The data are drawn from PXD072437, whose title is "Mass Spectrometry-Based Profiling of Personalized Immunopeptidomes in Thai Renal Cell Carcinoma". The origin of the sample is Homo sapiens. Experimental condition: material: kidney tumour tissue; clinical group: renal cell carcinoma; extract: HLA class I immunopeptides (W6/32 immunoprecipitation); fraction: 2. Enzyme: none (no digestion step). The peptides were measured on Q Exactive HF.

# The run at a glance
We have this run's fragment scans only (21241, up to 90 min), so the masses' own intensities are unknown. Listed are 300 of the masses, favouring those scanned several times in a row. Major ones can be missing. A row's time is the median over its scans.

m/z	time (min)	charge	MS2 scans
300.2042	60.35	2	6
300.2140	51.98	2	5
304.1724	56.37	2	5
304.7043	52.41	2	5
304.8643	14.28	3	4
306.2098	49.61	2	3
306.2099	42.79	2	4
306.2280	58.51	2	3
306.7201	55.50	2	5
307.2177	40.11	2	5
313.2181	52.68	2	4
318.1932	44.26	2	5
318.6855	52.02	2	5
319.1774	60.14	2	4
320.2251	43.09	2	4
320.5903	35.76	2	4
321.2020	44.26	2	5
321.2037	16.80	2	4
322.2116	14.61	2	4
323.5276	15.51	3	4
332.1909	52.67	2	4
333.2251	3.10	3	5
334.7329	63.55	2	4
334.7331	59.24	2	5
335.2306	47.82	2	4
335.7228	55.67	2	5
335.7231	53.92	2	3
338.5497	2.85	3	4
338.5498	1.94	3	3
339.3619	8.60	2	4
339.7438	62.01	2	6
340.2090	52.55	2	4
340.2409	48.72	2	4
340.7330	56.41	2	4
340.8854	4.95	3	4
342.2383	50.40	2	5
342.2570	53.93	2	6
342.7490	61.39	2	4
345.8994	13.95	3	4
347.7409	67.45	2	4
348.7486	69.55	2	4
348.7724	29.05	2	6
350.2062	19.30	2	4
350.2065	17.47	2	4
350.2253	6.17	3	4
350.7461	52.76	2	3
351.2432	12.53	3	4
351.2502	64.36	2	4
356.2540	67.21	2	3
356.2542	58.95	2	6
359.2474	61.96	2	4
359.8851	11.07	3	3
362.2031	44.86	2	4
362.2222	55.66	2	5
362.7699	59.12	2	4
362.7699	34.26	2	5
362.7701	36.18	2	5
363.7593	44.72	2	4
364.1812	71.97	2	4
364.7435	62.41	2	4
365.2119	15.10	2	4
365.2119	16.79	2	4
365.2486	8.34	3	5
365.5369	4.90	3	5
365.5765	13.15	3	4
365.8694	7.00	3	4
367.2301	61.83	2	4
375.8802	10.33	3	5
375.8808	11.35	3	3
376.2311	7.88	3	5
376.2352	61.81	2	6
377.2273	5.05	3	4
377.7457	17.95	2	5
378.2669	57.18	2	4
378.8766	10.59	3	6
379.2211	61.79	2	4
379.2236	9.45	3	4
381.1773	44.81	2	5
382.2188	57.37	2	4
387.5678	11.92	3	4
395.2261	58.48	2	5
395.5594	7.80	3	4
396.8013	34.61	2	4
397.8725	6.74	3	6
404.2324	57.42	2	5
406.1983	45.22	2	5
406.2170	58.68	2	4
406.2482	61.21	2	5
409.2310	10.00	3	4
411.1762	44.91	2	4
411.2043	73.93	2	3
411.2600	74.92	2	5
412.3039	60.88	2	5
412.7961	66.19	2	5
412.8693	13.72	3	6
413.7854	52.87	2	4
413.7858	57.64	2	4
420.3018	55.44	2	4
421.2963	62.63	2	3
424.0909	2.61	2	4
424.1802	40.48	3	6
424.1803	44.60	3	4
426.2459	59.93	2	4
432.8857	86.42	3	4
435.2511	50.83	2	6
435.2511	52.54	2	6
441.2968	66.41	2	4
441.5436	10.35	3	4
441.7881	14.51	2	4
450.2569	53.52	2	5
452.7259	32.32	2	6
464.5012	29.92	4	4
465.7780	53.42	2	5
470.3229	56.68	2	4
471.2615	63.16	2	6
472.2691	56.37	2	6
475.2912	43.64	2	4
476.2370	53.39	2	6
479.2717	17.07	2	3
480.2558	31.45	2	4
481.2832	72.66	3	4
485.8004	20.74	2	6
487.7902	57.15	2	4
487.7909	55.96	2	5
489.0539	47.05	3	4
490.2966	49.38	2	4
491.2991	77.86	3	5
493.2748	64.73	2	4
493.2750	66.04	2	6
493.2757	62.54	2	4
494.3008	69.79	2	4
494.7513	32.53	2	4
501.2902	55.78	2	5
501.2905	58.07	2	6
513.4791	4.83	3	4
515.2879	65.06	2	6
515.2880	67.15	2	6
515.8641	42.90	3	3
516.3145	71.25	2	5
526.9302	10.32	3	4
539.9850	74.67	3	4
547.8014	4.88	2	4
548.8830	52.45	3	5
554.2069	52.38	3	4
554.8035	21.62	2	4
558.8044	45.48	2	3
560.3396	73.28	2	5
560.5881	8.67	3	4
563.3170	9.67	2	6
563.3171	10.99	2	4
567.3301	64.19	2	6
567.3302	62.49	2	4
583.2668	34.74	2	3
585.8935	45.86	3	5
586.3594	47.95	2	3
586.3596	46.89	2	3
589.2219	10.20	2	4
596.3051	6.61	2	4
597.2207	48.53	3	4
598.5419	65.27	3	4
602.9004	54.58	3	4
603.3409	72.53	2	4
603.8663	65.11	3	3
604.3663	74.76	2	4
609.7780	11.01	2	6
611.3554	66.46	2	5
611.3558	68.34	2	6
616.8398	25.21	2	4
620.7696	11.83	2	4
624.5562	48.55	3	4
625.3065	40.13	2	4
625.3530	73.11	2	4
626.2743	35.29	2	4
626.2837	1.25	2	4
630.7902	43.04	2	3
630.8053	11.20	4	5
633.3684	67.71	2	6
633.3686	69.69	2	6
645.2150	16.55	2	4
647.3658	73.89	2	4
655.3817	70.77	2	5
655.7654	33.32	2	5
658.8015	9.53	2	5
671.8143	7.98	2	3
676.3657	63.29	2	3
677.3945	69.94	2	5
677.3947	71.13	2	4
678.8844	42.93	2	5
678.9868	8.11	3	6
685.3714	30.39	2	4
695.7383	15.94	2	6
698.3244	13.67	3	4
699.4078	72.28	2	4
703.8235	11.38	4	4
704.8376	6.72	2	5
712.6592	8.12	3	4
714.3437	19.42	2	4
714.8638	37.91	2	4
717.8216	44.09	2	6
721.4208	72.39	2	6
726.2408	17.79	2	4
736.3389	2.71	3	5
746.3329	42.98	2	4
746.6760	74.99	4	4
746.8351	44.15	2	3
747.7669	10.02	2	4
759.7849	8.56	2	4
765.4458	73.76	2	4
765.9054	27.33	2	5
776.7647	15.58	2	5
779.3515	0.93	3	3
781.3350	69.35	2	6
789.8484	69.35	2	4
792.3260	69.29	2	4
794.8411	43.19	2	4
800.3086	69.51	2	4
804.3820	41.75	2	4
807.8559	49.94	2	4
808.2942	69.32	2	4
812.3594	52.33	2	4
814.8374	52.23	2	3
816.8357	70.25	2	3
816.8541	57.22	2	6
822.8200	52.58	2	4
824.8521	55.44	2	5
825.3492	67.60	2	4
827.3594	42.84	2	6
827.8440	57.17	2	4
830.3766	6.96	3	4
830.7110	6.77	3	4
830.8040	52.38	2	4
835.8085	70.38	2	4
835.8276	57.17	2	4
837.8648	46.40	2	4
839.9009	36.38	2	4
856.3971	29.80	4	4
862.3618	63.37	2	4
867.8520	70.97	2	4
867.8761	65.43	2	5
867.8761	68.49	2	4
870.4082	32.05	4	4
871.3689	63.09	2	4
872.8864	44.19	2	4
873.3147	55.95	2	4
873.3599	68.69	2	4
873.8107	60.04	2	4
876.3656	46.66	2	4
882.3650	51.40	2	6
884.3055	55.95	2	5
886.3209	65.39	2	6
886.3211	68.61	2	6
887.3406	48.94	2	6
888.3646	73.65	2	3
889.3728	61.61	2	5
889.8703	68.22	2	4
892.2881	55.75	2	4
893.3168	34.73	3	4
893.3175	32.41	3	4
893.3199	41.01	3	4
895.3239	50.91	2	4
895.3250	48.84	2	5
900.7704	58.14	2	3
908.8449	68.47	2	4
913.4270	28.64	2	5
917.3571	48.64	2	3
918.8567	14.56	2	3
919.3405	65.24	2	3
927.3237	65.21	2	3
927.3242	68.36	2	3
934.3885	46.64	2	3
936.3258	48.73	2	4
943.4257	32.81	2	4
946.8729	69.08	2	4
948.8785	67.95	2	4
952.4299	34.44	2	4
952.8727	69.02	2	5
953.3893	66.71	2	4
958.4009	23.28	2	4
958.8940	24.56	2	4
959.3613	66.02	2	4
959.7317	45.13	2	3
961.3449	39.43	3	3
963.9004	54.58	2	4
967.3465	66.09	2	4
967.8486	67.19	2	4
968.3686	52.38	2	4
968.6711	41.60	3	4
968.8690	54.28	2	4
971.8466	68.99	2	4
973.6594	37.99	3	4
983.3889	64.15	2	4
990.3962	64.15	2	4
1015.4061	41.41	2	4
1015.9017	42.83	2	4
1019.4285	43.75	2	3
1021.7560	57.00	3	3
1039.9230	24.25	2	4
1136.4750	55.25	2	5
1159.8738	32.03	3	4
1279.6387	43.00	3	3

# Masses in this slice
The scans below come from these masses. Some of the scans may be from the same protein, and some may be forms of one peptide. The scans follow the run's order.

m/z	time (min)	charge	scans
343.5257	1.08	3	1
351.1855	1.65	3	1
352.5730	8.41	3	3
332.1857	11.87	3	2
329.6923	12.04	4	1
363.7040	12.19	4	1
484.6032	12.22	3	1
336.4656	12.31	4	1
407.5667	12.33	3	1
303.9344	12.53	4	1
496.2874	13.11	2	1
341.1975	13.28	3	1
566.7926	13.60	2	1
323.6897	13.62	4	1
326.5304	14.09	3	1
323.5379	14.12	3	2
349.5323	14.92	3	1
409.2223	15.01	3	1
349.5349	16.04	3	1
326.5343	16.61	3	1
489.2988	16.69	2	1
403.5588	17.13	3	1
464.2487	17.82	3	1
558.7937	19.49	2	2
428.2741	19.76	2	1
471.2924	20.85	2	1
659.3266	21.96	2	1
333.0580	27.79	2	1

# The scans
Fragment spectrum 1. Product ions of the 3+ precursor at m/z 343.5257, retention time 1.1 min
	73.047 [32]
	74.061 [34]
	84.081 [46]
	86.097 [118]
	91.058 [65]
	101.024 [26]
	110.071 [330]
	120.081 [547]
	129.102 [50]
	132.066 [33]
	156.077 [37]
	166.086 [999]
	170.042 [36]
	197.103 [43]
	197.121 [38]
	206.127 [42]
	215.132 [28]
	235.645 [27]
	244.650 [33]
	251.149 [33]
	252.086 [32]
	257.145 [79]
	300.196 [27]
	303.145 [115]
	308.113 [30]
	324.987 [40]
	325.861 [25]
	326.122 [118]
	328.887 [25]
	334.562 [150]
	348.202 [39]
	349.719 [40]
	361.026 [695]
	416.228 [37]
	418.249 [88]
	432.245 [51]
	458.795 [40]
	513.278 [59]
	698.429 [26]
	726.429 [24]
Peak assignments: y1 +F at 166.086; y2 +H at 303.145; y3 +L at 416.228; y4 +P at 513.278; y4^2 at 257.145; b4^2 at 215.132; b7 +SPL at 726.429; b8^2 +H at 432.245; b2-NH3 at 197.103; b4-H2O^2 at 206.127; a7 at 698.429; internal LH at 251.149; internal PLH at 348.202; imm(K-NH3) at 84.081; imm(L/I) at 86.097; imm(H) at 110.071; imm(F) at 120.081
Candidates:
- GRKSSPLHF: 99%

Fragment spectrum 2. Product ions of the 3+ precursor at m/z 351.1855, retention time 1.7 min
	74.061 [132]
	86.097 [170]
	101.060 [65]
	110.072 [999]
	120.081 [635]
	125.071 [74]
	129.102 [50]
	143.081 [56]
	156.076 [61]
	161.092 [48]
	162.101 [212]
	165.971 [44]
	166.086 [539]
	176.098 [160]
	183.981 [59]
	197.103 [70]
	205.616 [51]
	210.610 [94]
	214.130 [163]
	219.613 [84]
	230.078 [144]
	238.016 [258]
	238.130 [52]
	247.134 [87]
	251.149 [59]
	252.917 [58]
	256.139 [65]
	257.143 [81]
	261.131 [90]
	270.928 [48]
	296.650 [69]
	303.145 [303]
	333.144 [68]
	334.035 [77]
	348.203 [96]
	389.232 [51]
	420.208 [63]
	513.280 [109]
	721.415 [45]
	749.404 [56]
Peak assignments: y1 +F at 166.086; y2 +H at 303.145; y4 +PL at 513.280; y4^2 at 257.143; b2 +GR at 214.130; b3^2 +H at 176.098; b4^2 +S at 219.613; b7 +TPL at 749.404; b2-NH3 at 197.103; b4-H2O at 420.208; b4-H2O^2 at 210.610; b5-H2O^2 at 261.131; internal LH at 251.149; internal PLH at 348.203; imm(T) at 74.061; imm(L/I) at 86.097; imm(H) at 110.072; imm(F) at 120.081
Candidates:
- GRHSTPLHF: 99%

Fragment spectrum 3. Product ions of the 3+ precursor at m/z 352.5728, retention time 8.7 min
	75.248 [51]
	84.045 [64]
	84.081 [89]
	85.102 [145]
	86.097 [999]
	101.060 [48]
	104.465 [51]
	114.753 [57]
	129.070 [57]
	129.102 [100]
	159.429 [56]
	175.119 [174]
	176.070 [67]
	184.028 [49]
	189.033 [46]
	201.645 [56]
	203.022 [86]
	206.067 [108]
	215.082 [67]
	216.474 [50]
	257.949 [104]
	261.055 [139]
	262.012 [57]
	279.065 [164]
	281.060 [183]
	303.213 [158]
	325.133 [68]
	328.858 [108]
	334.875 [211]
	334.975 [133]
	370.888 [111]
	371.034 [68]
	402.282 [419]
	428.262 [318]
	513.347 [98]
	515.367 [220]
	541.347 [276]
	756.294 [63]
Peak assignments: y1 +R at 175.119; y2 +K at 303.213; y3 +V at 402.282; y3^2 at 201.645; y4 +L at 515.367; b4 at 428.262; b5 +L at 541.347; a5 at 513.347; imm(K-NH3) at 84.081; imm(L/I) at 86.097
Candidates:
- RTLGLLVKR: 99%

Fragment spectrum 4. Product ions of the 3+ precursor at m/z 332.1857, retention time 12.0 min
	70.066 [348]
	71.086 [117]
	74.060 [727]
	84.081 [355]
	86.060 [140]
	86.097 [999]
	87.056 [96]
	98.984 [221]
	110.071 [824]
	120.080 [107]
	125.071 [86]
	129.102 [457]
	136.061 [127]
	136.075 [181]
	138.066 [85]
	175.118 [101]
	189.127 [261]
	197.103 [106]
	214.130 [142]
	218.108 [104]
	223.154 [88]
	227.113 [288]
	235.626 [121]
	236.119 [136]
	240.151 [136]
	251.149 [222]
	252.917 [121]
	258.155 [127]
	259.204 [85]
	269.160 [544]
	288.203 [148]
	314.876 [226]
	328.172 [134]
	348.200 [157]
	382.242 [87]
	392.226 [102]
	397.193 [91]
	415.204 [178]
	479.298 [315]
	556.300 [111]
Peak assignments: y2 +HL at 269.160; y3 +L at 382.242; y4 +P at 479.298; y4^2 at 240.151; b2 +GR at 214.130; b3 +N at 328.172; b4 +S at 415.204; y2-H2O at 251.149; b2-NH3 at 197.103; b4-H2O at 397.193; internal PLH at 348.200; imm(P) at 70.066; imm(T) at 74.060; imm(L/I) at 86.097; imm(N) at 87.056; imm(H) at 110.071
Candidates:
- GRNSTPLHL: 99%

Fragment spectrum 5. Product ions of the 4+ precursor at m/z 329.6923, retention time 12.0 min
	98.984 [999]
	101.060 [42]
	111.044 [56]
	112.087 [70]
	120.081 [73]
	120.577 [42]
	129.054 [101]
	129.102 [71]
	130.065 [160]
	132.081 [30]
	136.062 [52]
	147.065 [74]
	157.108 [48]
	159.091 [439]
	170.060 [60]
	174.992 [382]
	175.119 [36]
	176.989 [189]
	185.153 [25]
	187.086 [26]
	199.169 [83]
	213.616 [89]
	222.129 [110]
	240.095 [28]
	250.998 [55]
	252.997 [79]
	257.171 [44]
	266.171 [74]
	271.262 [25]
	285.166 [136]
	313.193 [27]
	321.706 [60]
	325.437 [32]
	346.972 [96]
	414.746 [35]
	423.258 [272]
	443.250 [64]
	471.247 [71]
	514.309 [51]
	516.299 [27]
Peak assignments: y1 +R at 175.119; y4^2 +LRS at 266.171; y6^2 +WK at 423.258; y7^2 +W at 516.299; b2 +RQ at 285.166; b3 +W at 471.247; y1-H2O at 157.108; y4-NH3 at 514.309; y5-NH3^2 at 321.706; y6-NH3^2 at 414.746; a2 at 257.171; a3 at 443.250; parent-NH3^4 at 325.437; imm(R-NH3) at 112.087; imm(W) at 159.091
Candidates:
- RQWWKLRSR: 98%

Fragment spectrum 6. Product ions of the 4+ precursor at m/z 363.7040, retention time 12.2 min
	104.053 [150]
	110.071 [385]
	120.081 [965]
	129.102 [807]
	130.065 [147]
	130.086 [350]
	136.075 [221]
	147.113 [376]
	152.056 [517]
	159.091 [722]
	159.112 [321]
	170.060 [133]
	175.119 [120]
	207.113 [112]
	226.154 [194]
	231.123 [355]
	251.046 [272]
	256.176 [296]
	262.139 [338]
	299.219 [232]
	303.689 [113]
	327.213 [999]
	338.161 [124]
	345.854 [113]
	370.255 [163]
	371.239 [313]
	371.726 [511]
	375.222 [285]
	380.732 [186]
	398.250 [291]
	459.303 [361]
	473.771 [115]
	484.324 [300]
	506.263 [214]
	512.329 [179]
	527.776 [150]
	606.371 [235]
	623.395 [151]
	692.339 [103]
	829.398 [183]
Peak assignments: y1 +K at 147.113; y2 +D at 262.139; y3 +L at 375.222; y4 +M at 506.263; y5 +W at 692.339; y6 +H at 829.398; y8^2 +PK at 527.776; b2 +RV at 256.176; b3 +A at 327.213; b4 +A at 398.250; b6 +PK at 623.395; b7^2 +H at 380.732; b8^2 +W at 473.771; y1-H2O at 129.102; y1-NH3 at 130.086; y5-NH3^2 at 338.161; b2-NH3^2 at 120.081; b6-NH3 at 606.371; b6-NH3^2 at 303.689; b7-H2O^2 at 371.726; a3 at 299.219; a4 at 370.255; internal PK at 226.154; imm(M) at 104.053; imm(H) at 110.071; imm(W) at 159.091
Candidates:
- RVAAPKHWMLDK: 99%

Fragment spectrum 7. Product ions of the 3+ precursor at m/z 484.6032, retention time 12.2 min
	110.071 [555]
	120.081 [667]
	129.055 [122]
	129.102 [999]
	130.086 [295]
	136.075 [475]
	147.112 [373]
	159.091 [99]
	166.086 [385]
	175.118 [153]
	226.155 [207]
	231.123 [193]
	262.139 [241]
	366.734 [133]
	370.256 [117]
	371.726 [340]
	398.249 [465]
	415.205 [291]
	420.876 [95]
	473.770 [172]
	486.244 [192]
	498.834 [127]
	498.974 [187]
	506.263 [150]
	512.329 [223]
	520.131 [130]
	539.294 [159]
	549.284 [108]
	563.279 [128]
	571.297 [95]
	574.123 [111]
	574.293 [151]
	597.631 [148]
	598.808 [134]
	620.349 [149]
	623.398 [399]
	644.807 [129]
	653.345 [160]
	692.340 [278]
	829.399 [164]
The same neutral mass as scan 6, at another charge and at about the same time. Shared peaks include that scan's b4, b6, b8^2, y1, y2, y4, y5 and y6.
Peak assignments: y1 +K at 147.112; y2 +D at 262.139; y4 +ML at 506.263; y5 +W at 692.340; y6 +H at 829.399; y6^2 at 415.205; y10^2 at 598.808; b4 at 398.249; b6 +PK at 623.398; b8^2 +HW at 473.770; b9^2 +M at 539.294; b11^2 +LD at 653.345; y1-H2O at 129.102; y1-NH3 at 130.086; b2-NH3^2 at 120.081; b7-H2O^2 at 371.726; a4 at 370.256; internal PK at 226.155; imm(H) at 110.071; imm(W) at 159.091
Candidates:
- RVAAPKHWMLDK: 99%

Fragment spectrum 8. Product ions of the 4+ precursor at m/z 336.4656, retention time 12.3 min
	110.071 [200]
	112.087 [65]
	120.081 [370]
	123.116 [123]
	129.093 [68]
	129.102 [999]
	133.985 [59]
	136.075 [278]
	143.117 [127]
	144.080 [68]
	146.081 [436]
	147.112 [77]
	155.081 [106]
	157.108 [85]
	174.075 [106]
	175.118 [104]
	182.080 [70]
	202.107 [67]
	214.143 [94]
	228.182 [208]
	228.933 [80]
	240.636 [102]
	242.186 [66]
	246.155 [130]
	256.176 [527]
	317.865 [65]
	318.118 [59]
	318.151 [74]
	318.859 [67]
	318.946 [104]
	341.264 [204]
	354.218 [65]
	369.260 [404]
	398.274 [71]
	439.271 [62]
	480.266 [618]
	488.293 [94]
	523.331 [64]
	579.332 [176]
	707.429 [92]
Peak assignments: y1 +R at 175.118; y2 +A at 246.155; y4 +PH at 480.266; y4^2 at 240.636; y5 +V at 579.332; y6 +K at 707.429; y6^2 at 354.218; y8^2 +GL at 439.271; b2 +RV at 256.176; b3 +L at 369.260; b5 +PG at 523.331; y1-H2O at 157.108; b2-NH3^2 at 120.081; a2 at 228.182; a3 at 341.264; internal PG at 155.081; internal LK at 242.186; internal GLKV at 398.274; imm(H) at 110.071; imm(R-NH3) at 112.087
Candidates:
- RVLPGLKVPHAR: 99%

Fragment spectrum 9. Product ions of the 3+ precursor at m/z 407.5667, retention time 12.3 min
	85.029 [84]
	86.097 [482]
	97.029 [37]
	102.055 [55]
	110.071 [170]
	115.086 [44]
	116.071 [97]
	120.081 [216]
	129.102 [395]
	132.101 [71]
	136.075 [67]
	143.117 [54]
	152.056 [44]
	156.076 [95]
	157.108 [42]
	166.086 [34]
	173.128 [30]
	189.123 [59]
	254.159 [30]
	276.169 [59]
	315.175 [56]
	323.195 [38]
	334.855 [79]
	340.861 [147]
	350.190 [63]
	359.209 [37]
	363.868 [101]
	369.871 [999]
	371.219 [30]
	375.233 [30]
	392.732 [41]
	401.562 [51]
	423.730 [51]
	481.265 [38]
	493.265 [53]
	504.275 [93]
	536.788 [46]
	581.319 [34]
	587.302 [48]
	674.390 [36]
Peak assignments: y1 +I at 132.101; y3 +RS at 375.233; y4 +E at 504.275; b2^2 +RR at 157.108; b6^2 at 359.209; b7^2 +E at 423.730; b5-NH3 at 587.302; b8-NH3^2 at 493.265; b9-NH3^2 at 536.788; parent-H2O^3 at 401.562; imm(L/I) at 86.097; imm(E) at 102.055; imm(F) at 120.081
Candidates:
- RRFSGLERSI: 99%

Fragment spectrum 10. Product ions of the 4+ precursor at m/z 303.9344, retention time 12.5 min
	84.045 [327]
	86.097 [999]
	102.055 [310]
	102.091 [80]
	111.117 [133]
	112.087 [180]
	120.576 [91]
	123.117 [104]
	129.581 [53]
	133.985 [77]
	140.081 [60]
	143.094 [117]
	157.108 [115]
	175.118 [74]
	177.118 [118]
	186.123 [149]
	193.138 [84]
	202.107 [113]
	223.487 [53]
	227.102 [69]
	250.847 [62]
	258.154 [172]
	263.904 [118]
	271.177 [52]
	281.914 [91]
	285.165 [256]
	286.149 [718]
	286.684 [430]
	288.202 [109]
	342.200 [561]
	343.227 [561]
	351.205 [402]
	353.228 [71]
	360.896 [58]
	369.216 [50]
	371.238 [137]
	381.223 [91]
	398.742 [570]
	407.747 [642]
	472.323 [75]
Peak assignments: y2 +RL at 288.202; y4 +AI at 472.323; y6^2 +GR at 343.227; y7^2 +E at 407.747; b2 +RE at 286.149; y2-NH3 at 271.177; y7-H2O^2 at 398.742; b3-H2O at 381.223; a2 at 258.154; a3 at 371.238; internal GRA at 285.165; imm(E-H2O) at 84.045; imm(L/I) at 86.097; imm(E) at 102.055; imm(R-NH3) at 112.087
Candidates:
- REIEGRAIRL: 99%

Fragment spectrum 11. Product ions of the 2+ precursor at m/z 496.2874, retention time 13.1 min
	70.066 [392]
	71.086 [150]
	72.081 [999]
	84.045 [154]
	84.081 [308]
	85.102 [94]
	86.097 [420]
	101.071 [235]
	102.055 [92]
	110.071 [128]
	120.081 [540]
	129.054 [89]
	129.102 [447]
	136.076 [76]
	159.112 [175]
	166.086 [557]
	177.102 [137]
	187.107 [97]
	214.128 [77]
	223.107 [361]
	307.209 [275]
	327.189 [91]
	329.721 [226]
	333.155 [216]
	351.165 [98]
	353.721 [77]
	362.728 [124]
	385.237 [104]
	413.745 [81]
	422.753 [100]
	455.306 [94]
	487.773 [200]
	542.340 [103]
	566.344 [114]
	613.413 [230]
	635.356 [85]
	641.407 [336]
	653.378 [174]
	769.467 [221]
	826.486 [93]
Peak assignments: y1 +F at 166.086; y2 +G at 223.107; y3 +Q at 351.165; b2 +GR at 214.128; b4 +KL at 455.306; b5 +S at 542.340; b6 +V at 641.407; b7 +Q at 769.467; b7^2 at 385.237; b8 +G at 826.486; b8^2 at 413.745; y3-H2O at 333.155; a6 at 613.413; parent-NH3^2 at 487.773; internal SV-CO at 159.112; internal SV at 187.107; imm(V) at 72.081; imm(Q-NH3) at 84.045; imm(K-NH3) at 84.081; imm(L/I) at 86.097; imm(Q) at 101.071; imm(F) at 120.081
Candidates:
- GRKLSVQGF: 99%

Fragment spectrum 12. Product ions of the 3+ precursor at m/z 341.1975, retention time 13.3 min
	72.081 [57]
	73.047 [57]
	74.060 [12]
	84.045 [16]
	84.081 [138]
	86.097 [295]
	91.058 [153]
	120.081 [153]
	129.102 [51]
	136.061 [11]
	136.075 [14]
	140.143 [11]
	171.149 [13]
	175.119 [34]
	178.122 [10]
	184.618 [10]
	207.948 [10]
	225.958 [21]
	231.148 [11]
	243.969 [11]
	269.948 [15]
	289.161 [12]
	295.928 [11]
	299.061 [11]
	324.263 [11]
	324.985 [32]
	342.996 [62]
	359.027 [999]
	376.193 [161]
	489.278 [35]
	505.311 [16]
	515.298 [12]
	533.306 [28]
Peak assignments: y1 +R at 175.119; y2 +N at 289.161; y3 +S at 376.193; y4 +L at 489.278; b5 at 533.306; b4-H2O^2 at 184.618; b5-H2O at 515.298; a5 at 505.311; imm(K-NH3) at 84.081; imm(L/I) at 86.097; imm(F) at 120.081
Candidates:
- KIGSFLSNR: 99%

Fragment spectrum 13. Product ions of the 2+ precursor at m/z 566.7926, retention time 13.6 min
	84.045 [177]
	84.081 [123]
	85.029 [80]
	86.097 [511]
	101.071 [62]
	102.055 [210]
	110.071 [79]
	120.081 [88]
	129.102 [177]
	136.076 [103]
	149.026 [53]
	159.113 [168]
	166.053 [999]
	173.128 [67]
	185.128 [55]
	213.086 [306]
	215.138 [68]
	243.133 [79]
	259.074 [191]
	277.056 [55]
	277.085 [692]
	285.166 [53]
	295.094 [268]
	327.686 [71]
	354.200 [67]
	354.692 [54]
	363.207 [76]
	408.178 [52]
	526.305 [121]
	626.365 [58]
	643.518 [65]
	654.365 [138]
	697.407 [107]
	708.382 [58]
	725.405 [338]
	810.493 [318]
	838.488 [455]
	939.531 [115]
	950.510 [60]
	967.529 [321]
Peak assignments: y1 +M[+15.9949] at 166.053; y2 +E at 295.094; y3 +L at 408.178; b2 +QR at 285.166; b4 +LQ at 526.305; b5 +Q at 654.365; b5^2 at 327.686; b6 +A at 725.405; b6^2 at 363.207; b7 +L at 838.488; b8 +E at 967.529; y2-H2O at 277.085; b6-NH3 at 708.382; b6-H2O^2 at 354.200; b6-NH3^2 at 354.692; b8-NH3 at 950.510; a1 at 101.071; a6 at 697.407; a7 at 810.493; a8 at 939.531; internal AL at 185.128; internal LE-CO at 215.138; internal LE at 243.133; imm(E-H2O) at 84.045; imm(L/I) at 86.097; imm(E) at 102.055
Candidates:
- QRLQQALEM[+15.9949]: 70%
- RAALNQALEM[+15.9949]: 25%
Different peptides fit this precursor.

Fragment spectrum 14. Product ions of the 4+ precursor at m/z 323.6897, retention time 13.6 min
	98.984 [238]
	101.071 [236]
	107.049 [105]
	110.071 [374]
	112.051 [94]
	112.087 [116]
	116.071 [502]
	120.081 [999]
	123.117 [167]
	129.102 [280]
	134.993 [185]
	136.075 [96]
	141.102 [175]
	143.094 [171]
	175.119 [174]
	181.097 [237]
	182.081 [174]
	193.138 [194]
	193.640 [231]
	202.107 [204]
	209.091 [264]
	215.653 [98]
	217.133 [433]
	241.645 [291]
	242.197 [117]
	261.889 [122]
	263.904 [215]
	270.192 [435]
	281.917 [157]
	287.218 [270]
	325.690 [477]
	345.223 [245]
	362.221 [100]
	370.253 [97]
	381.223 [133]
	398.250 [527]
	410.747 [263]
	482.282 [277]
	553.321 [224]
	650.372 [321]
Peak assignments: y1 +R at 175.119; y3 +IG at 345.223; y4 +H at 482.282; y4^2 at 241.645; y5 +A at 553.321; y6 +P at 650.372; y6^2 at 325.690; b2 +RL at 270.192; b3 +Q at 398.250; b3-NH3 at 381.223; a2 at 242.197; a3 at 370.253; imm(Q) at 101.071; imm(H) at 110.071; imm(R-NH3) at 112.087; imm(F) at 120.081
Candidates:
- RLQPFPAHIGR: 99%

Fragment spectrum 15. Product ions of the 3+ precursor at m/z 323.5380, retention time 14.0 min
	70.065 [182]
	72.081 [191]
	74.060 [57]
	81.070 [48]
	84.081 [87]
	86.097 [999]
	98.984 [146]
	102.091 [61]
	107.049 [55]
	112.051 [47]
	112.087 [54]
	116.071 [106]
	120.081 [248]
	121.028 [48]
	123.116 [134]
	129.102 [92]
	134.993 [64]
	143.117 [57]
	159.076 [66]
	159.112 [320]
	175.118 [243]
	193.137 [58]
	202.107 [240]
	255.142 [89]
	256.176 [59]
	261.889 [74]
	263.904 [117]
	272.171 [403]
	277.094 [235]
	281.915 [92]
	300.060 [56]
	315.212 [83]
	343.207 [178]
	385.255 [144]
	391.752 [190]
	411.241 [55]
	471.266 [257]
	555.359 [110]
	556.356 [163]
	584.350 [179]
Peak assignments: y1 +R at 175.118; y2 +P at 272.171; y3 +L at 385.255; y5 +GL at 555.359; b3 +RSV at 343.207; b5 +AG at 471.266; b6 +L at 584.350; y2-NH3 at 255.142; a3 at 315.212; a6 at 556.356; imm(P) at 70.065; imm(V) at 72.081; imm(L/I) at 86.097; imm(R-NH3) at 112.087
Candidates:
- RSVAGLLPR: 95%

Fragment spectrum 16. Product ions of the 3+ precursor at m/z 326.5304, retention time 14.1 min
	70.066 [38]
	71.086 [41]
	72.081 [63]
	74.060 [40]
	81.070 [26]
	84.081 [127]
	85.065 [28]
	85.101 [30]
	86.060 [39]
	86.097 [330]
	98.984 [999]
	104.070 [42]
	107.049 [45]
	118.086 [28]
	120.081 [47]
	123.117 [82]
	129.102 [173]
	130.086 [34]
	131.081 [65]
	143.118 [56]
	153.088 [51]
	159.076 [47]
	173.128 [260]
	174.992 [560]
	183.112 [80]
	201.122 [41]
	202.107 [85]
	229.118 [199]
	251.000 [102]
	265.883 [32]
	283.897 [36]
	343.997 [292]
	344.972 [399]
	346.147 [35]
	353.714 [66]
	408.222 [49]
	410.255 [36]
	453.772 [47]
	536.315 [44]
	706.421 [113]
Peak assignments: y1^2 +K at 74.060; y2^2 +N at 131.081; y3 +F at 408.222; y4 +K at 536.315; y6 +GL at 706.421; y6^2 at 353.714; y7^2 +L at 410.255; y8^2 +S at 453.772; b2 +AS at 159.076; y1-H2O at 129.102; y1-NH3 at 130.086; imm(K-NH3) at 84.081; imm(L/I) at 86.097; imm(F) at 120.081
Candidates:
- ASLGLKFNK: 99%

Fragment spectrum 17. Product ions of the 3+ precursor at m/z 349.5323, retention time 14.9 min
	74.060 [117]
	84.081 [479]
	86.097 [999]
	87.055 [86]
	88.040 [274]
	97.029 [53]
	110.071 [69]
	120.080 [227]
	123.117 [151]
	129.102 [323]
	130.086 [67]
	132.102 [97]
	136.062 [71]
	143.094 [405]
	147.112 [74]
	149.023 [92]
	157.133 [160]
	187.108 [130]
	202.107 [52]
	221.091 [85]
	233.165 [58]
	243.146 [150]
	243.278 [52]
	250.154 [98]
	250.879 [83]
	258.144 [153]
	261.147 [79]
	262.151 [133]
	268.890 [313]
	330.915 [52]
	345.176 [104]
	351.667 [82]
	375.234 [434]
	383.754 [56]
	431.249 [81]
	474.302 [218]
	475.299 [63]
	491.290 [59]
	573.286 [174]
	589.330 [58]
Peak assignments: y1 +L at 132.102; y3 +SR at 375.234; y4 +V at 474.302; y5 +D at 589.330; b2 +KE at 258.144; b3 +S at 345.176; b5 +LD at 573.286; imm(K-NH3) at 84.081; imm(L/I) at 86.097; imm(D) at 88.040
Candidates:
- KESLDVSRL: 99%

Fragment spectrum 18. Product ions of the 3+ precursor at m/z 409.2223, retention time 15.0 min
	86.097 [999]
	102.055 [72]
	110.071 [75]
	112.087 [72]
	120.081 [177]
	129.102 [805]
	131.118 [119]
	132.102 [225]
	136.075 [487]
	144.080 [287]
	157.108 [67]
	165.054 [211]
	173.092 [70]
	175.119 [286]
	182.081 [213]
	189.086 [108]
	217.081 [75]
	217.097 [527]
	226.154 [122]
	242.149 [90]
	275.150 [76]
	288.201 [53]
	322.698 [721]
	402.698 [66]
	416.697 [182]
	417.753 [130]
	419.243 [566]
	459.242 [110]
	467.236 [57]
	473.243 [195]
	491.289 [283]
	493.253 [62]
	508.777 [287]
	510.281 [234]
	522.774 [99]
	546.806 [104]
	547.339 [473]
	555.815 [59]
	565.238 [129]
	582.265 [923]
Peak assignments: y1 +R at 175.119; y2 +L at 288.201; y3 +M at 419.243; y4 +K at 547.339; y5^2 +P at 322.698; b3 +RYF at 467.236; b4 +D at 582.265; y1-H2O at 157.108; b4-NH3 at 565.238; internal PK at 226.154; imm(L/I) at 86.097; imm(R-NH3) at 112.087; imm(F) at 120.081; imm(Y) at 136.075
Candidates:
- RYFDPKMLR: 99%

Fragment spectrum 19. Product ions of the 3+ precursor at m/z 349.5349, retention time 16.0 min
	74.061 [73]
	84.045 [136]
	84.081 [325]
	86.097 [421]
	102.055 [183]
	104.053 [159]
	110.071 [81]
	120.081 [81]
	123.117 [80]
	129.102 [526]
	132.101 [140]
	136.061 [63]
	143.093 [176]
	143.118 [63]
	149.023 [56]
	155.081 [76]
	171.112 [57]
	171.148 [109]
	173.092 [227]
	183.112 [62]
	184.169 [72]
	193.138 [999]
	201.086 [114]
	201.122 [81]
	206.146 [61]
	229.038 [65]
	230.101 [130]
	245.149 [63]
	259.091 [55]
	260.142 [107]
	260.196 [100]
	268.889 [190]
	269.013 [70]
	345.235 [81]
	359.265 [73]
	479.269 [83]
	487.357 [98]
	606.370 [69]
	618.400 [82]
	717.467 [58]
Peak assignments: y1 +L at 132.101; y2 +K at 260.196; y3 +V at 359.265; y4 +K at 487.357; y5 +M at 618.400; y6 +V at 717.467; b2 +AE at 201.086; y8-H2O^2 at 479.269; a2 at 173.092; imm(E-H2O) at 84.045; imm(K-NH3) at 84.081; imm(L/I) at 86.097; imm(E) at 102.055; imm(M) at 104.053
Candidates:
- AEEVMKVKL: 99%

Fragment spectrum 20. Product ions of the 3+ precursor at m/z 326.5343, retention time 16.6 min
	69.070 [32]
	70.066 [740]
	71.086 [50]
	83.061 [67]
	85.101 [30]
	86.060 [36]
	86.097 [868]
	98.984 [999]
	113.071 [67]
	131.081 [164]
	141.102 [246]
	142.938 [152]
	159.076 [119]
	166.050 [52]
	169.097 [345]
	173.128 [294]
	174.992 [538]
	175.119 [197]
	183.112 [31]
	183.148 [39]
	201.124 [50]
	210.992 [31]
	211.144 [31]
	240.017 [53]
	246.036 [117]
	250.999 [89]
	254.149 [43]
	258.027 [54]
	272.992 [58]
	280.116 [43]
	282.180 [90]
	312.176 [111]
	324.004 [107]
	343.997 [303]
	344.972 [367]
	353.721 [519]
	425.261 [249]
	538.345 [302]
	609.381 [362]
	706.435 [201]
Peak assignments: y1 +R at 175.119; y2 +H at 312.176; y3 +I at 425.261; y4 +I at 538.345; y5 +A at 609.381; y6 +P at 706.435; y6^2 at 353.721; b2 +AS at 159.076; b3-H2O at 254.149; a2 at 131.081; internal PA-CO at 141.102; internal PA at 169.097; internal SL-CO at 173.128; internal SL-H2O at 183.112; internal LP-CO at 183.148; internal SL at 201.124; internal LP at 211.144; internal LPA at 282.180; imm(P) at 70.066; imm(L/I) at 86.097
Candidates:
- ASLPAIIHR: 99%

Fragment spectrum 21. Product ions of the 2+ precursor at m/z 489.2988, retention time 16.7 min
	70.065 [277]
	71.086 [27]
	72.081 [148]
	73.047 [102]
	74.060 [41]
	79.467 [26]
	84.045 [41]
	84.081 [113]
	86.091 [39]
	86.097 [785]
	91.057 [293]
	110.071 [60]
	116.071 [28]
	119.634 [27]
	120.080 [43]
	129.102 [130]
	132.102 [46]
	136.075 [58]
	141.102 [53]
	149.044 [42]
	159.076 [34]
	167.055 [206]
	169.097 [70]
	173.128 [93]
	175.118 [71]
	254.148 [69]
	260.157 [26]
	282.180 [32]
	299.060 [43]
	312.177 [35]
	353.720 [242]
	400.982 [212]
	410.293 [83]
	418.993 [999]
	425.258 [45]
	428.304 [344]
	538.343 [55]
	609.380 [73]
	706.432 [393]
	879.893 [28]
Same neutral mass as scan 20, at another charge and at about the same time. Recurring here: that scan's b2, y1, y2, y3, y4, y5, y6 and y6^2.
Peak assignments: y1 +R at 175.118; y2 +H at 312.177; y3 +I at 425.258; y4 +I at 538.343; y5 +A at 609.380; y6 +P at 706.432; y6^2 at 353.720; b2 +AS at 159.076; b3-H2O at 254.148; internal LPA at 282.180; imm(P) at 70.065; imm(L/I) at 86.097; imm(H) at 110.071
Candidates:
- ASLPAIIHR: 99%

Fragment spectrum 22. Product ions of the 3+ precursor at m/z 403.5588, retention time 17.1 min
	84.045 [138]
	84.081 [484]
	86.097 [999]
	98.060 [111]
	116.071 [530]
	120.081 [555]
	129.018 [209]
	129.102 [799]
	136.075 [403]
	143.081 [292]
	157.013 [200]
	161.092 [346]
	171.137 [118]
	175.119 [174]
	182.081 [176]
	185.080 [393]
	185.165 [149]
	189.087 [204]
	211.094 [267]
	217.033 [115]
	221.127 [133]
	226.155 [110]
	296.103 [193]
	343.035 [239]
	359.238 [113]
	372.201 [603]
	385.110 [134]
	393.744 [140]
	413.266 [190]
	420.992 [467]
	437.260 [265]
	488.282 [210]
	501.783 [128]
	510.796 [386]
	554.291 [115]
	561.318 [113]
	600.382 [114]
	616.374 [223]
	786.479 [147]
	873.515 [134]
Peak assignments: y1 +R at 175.119; y3 +LA at 359.238; y4 +E at 488.282; y5 +K at 616.374; y7 +GI at 786.479; y7^2 at 393.744; y8 +S at 873.515; y8^2 at 437.260; y9^2 +F at 510.796; y10^2 +T at 561.318; b2 +ST at 189.087; a2 at 161.092; imm(E-H2O) at 84.045; imm(K-NH3) at 84.081; imm(L/I) at 86.097; imm(F) at 120.081
Candidates:
- STFSGIKELAR: 99%

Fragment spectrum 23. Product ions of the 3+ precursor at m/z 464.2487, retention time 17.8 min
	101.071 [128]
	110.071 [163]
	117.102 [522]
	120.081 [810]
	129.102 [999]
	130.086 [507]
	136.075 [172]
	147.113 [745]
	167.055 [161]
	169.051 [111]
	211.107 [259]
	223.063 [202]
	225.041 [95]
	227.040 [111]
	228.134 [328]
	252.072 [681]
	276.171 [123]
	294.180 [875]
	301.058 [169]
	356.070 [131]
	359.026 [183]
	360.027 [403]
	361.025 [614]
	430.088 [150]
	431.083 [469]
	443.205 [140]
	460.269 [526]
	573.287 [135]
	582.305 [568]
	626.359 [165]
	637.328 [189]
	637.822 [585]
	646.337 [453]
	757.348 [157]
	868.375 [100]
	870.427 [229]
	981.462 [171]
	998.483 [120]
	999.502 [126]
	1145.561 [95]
Peak assignments: y1 +K at 147.113; y2 +F at 294.180; y7^2 at 460.269; y9^2 +ED at 582.305; y10^2 +Q at 646.337; b2 +VQ at 228.134; y1-H2O at 129.102; y1-NH3 at 130.086; y2-H2O at 276.171; y10-H2O^2 at 637.328; y10-NH3^2 at 637.822; b2-NH3 at 211.107; imm(Q) at 101.071; imm(F) at 120.081
Candidates:
- VQEDQRDLIFK: 99%

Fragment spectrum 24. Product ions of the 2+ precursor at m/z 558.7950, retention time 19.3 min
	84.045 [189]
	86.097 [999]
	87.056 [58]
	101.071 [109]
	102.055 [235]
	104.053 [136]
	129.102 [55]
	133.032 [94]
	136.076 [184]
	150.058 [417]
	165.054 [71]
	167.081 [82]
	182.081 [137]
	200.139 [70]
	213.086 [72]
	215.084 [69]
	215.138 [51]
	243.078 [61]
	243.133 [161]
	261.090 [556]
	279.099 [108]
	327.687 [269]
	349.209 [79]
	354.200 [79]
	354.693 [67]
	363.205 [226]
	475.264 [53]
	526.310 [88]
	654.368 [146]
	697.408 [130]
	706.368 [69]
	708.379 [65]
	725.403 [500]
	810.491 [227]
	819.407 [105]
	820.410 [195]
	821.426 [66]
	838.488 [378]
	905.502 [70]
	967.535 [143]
Peak assignments: y1 +M at 150.058; y2 +E at 279.099; b5 at 526.310; b6 +Q at 654.368; b6^2 at 327.687; b7 +A at 725.403; b7^2 at 363.205; b8 +L at 838.488; b9 +E at 967.535; y2-H2O at 261.090; b7-NH3 at 708.379; b7-H2O^2 at 354.200; b7-NH3^2 at 354.693; b9-H2O^2 at 475.264; a7 at 697.408; a8 at 810.491; internal LE-CO at 215.138; internal LE at 243.133; imm(E-H2O) at 84.045; imm(L/I) at 86.097; imm(N) at 87.056; imm(Q) at 101.071; imm(E) at 102.055; imm(M) at 104.053
Candidates:
- RAALNQALEM: 80%
- QRLQQALEM: 10%
Different peptides fit this precursor.

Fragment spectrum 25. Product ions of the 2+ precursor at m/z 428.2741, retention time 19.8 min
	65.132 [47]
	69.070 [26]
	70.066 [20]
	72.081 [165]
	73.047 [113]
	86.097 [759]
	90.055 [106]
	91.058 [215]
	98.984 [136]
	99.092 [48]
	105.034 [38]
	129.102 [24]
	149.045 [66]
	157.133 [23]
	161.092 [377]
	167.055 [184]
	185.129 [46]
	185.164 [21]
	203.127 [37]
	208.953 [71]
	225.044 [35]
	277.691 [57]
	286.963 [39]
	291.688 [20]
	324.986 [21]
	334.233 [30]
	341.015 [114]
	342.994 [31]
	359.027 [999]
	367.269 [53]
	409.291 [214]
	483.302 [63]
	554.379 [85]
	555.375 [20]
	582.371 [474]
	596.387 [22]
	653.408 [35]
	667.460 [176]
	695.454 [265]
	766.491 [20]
Peak assignments: y1 +A at 90.055; y2 +A at 161.092; b5 at 483.302; b6 +V at 582.371; b6^2 at 291.688; b7 +I at 695.454; b8 +A at 766.491; a6 at 554.379; a7 at 667.460; internal IA-CO at 157.133; internal IA at 185.129; imm(V) at 72.081; imm(L/I) at 86.097
Candidates:
- GRIGVVIAA: 95%

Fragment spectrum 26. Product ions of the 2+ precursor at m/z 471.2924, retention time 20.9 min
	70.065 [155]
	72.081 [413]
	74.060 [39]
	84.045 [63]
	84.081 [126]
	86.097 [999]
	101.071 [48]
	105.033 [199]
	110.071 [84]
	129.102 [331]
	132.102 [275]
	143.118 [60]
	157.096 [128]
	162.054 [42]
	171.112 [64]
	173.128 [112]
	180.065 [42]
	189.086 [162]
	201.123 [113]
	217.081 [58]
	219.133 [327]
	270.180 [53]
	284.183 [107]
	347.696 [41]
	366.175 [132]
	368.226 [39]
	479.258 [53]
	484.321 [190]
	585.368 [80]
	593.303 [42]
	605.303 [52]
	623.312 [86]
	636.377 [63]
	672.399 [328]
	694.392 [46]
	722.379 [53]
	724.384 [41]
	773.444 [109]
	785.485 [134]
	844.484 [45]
Peak assignments: y1 +L at 132.102; y2 +S at 219.133; y5 +RLP at 585.368; y6 +S at 672.399; y7 +L at 785.485; b2 +GV at 157.096; b3 +L at 270.180; y2-H2O at 201.123; y5-H2O^2 at 284.183; a2 at 129.102; imm(P) at 70.065; imm(V) at 72.081; imm(L/I) at 86.097
Candidates:
- GVLSRLPSL: 90%

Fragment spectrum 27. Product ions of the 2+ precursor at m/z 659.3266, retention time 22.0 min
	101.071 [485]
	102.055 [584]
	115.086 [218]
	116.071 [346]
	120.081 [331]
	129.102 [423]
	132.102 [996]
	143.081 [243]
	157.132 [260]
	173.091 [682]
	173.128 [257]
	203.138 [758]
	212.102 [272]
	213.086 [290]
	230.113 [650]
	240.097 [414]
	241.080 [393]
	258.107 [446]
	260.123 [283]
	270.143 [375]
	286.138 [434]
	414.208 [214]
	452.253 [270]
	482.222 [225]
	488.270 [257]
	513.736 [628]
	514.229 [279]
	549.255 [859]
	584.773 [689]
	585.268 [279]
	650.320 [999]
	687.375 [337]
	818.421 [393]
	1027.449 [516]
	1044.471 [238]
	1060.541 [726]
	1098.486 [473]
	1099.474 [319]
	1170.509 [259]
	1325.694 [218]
Peak assignments: y1 +L at 132.102; y2 +A at 203.138; y6 at 687.375; y7 +M at 818.421; y9 +EL at 1060.541; b2 +QE at 258.107; b8 at 1044.471; b2-H2O at 240.097; b2-NH3 at 241.080; b4-H2O at 482.222; b8-NH3 at 1027.449; b8-H2O^2 at 513.736; b8-NH3^2 at 514.229; b9-NH3 at 1098.486; b9-H2O^2 at 549.255; b10-H2O^2 at 584.773; b10-NH3^2 at 585.268; a1 at 101.071; a2 at 230.113; parent-H2O^2 at 650.320; internal AA-CO at 115.086; internal AA at 143.081; internal RQE at 414.208; imm(E) at 102.055
Candidates:
- QEELMRQEAAL: 99%

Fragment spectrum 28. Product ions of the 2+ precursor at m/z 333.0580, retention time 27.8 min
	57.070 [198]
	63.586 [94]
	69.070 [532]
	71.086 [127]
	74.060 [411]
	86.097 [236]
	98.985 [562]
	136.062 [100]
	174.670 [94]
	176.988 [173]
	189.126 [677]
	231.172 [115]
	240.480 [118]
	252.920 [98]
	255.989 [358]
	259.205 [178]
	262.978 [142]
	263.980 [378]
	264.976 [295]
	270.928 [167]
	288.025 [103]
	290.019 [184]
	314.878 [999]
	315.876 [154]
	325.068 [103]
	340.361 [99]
Peak assignments: no ion series assigned
Candidates: unassigned

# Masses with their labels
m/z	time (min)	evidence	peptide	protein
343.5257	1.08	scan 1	GRKSSPLHF	TNKS
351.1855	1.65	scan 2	GRHSTPLHF	TNKS
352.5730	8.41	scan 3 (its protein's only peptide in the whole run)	RTLGLLVKR	PARD3 (rests on one peptide)
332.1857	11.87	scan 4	GRNSTPLHL	TNKS
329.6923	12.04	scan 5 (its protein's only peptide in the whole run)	RQWWKLRSR	EPS8L2 (rests on one peptide)
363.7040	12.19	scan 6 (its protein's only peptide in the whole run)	RVAAPKHWMLDK	RPS4X (or a close relative) (rests on one peptide)
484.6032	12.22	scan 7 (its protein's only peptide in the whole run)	RVAAPKHWMLDK	RPS4X (or a close relative) (rests on one peptide)
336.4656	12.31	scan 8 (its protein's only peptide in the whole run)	RVLPGLKVPHAR	PSMB10 (rests on one peptide)
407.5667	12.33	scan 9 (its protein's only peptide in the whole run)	RRFSGLERSI	SLFN11 (or a close relative) (rests on one peptide)
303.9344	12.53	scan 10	REIEGRAIRL	NCL
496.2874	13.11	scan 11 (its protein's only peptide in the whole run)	GRKLSVQGF	IP6K2 (rests on one peptide)
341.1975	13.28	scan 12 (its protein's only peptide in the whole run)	KIGSFLSNR	CEP43 (rests on one peptide)
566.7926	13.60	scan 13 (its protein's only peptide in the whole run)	QRLQQALEM[+15.9949] (uncertain)	NEDD9, if the peptide is right (rests on one peptide)
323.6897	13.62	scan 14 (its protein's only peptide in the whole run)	RLQPFPAHIGR	GIT2 (rests on one peptide)
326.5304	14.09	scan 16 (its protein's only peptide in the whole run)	ASLGLKFNK	PGAM5 (rests on one peptide)
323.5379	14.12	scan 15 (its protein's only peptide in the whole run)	RSVAGLLPR	TMEM87B (rests on one peptide)
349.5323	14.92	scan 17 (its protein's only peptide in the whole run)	KESLDVSRL	P3H1 (rests on one peptide)
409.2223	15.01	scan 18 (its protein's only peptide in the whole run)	RYFDPKMLR	SCFD1 (rests on one peptide)
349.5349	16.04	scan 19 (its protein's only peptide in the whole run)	AEEVMKVKL	IFT140 (rests on one peptide)
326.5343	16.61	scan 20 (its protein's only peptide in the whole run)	ASLPAIIHR	AGTR1 (rests on one peptide)
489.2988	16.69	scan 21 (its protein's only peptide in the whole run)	ASLPAIIHR	AGTR1 (rests on one peptide)
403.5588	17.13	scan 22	STFSGIKELAR	STAG2
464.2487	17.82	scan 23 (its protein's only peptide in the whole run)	VQEDQRDLIFK	RRAGA (or a close relative) (rests on one peptide)
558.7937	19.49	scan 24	RAALNQALEM (uncertain)	-
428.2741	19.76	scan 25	GRIGVVIAA	TNS1
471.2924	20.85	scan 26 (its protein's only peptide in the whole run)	GVLSRLPSL	AGMO (rests on one peptide)
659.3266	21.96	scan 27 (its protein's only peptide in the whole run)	QEELMRQEAAL	WWTR1 (rests on one peptide)
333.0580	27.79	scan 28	unknown	-

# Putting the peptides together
- Scans 1, 2 and 4: 3 peptides of Poly [ADP-ribose] polymerase tankyrase-1 (TNKS, O95271). These scans cover residues 214-222, 682-690 and 835-843 of its 1327 residues.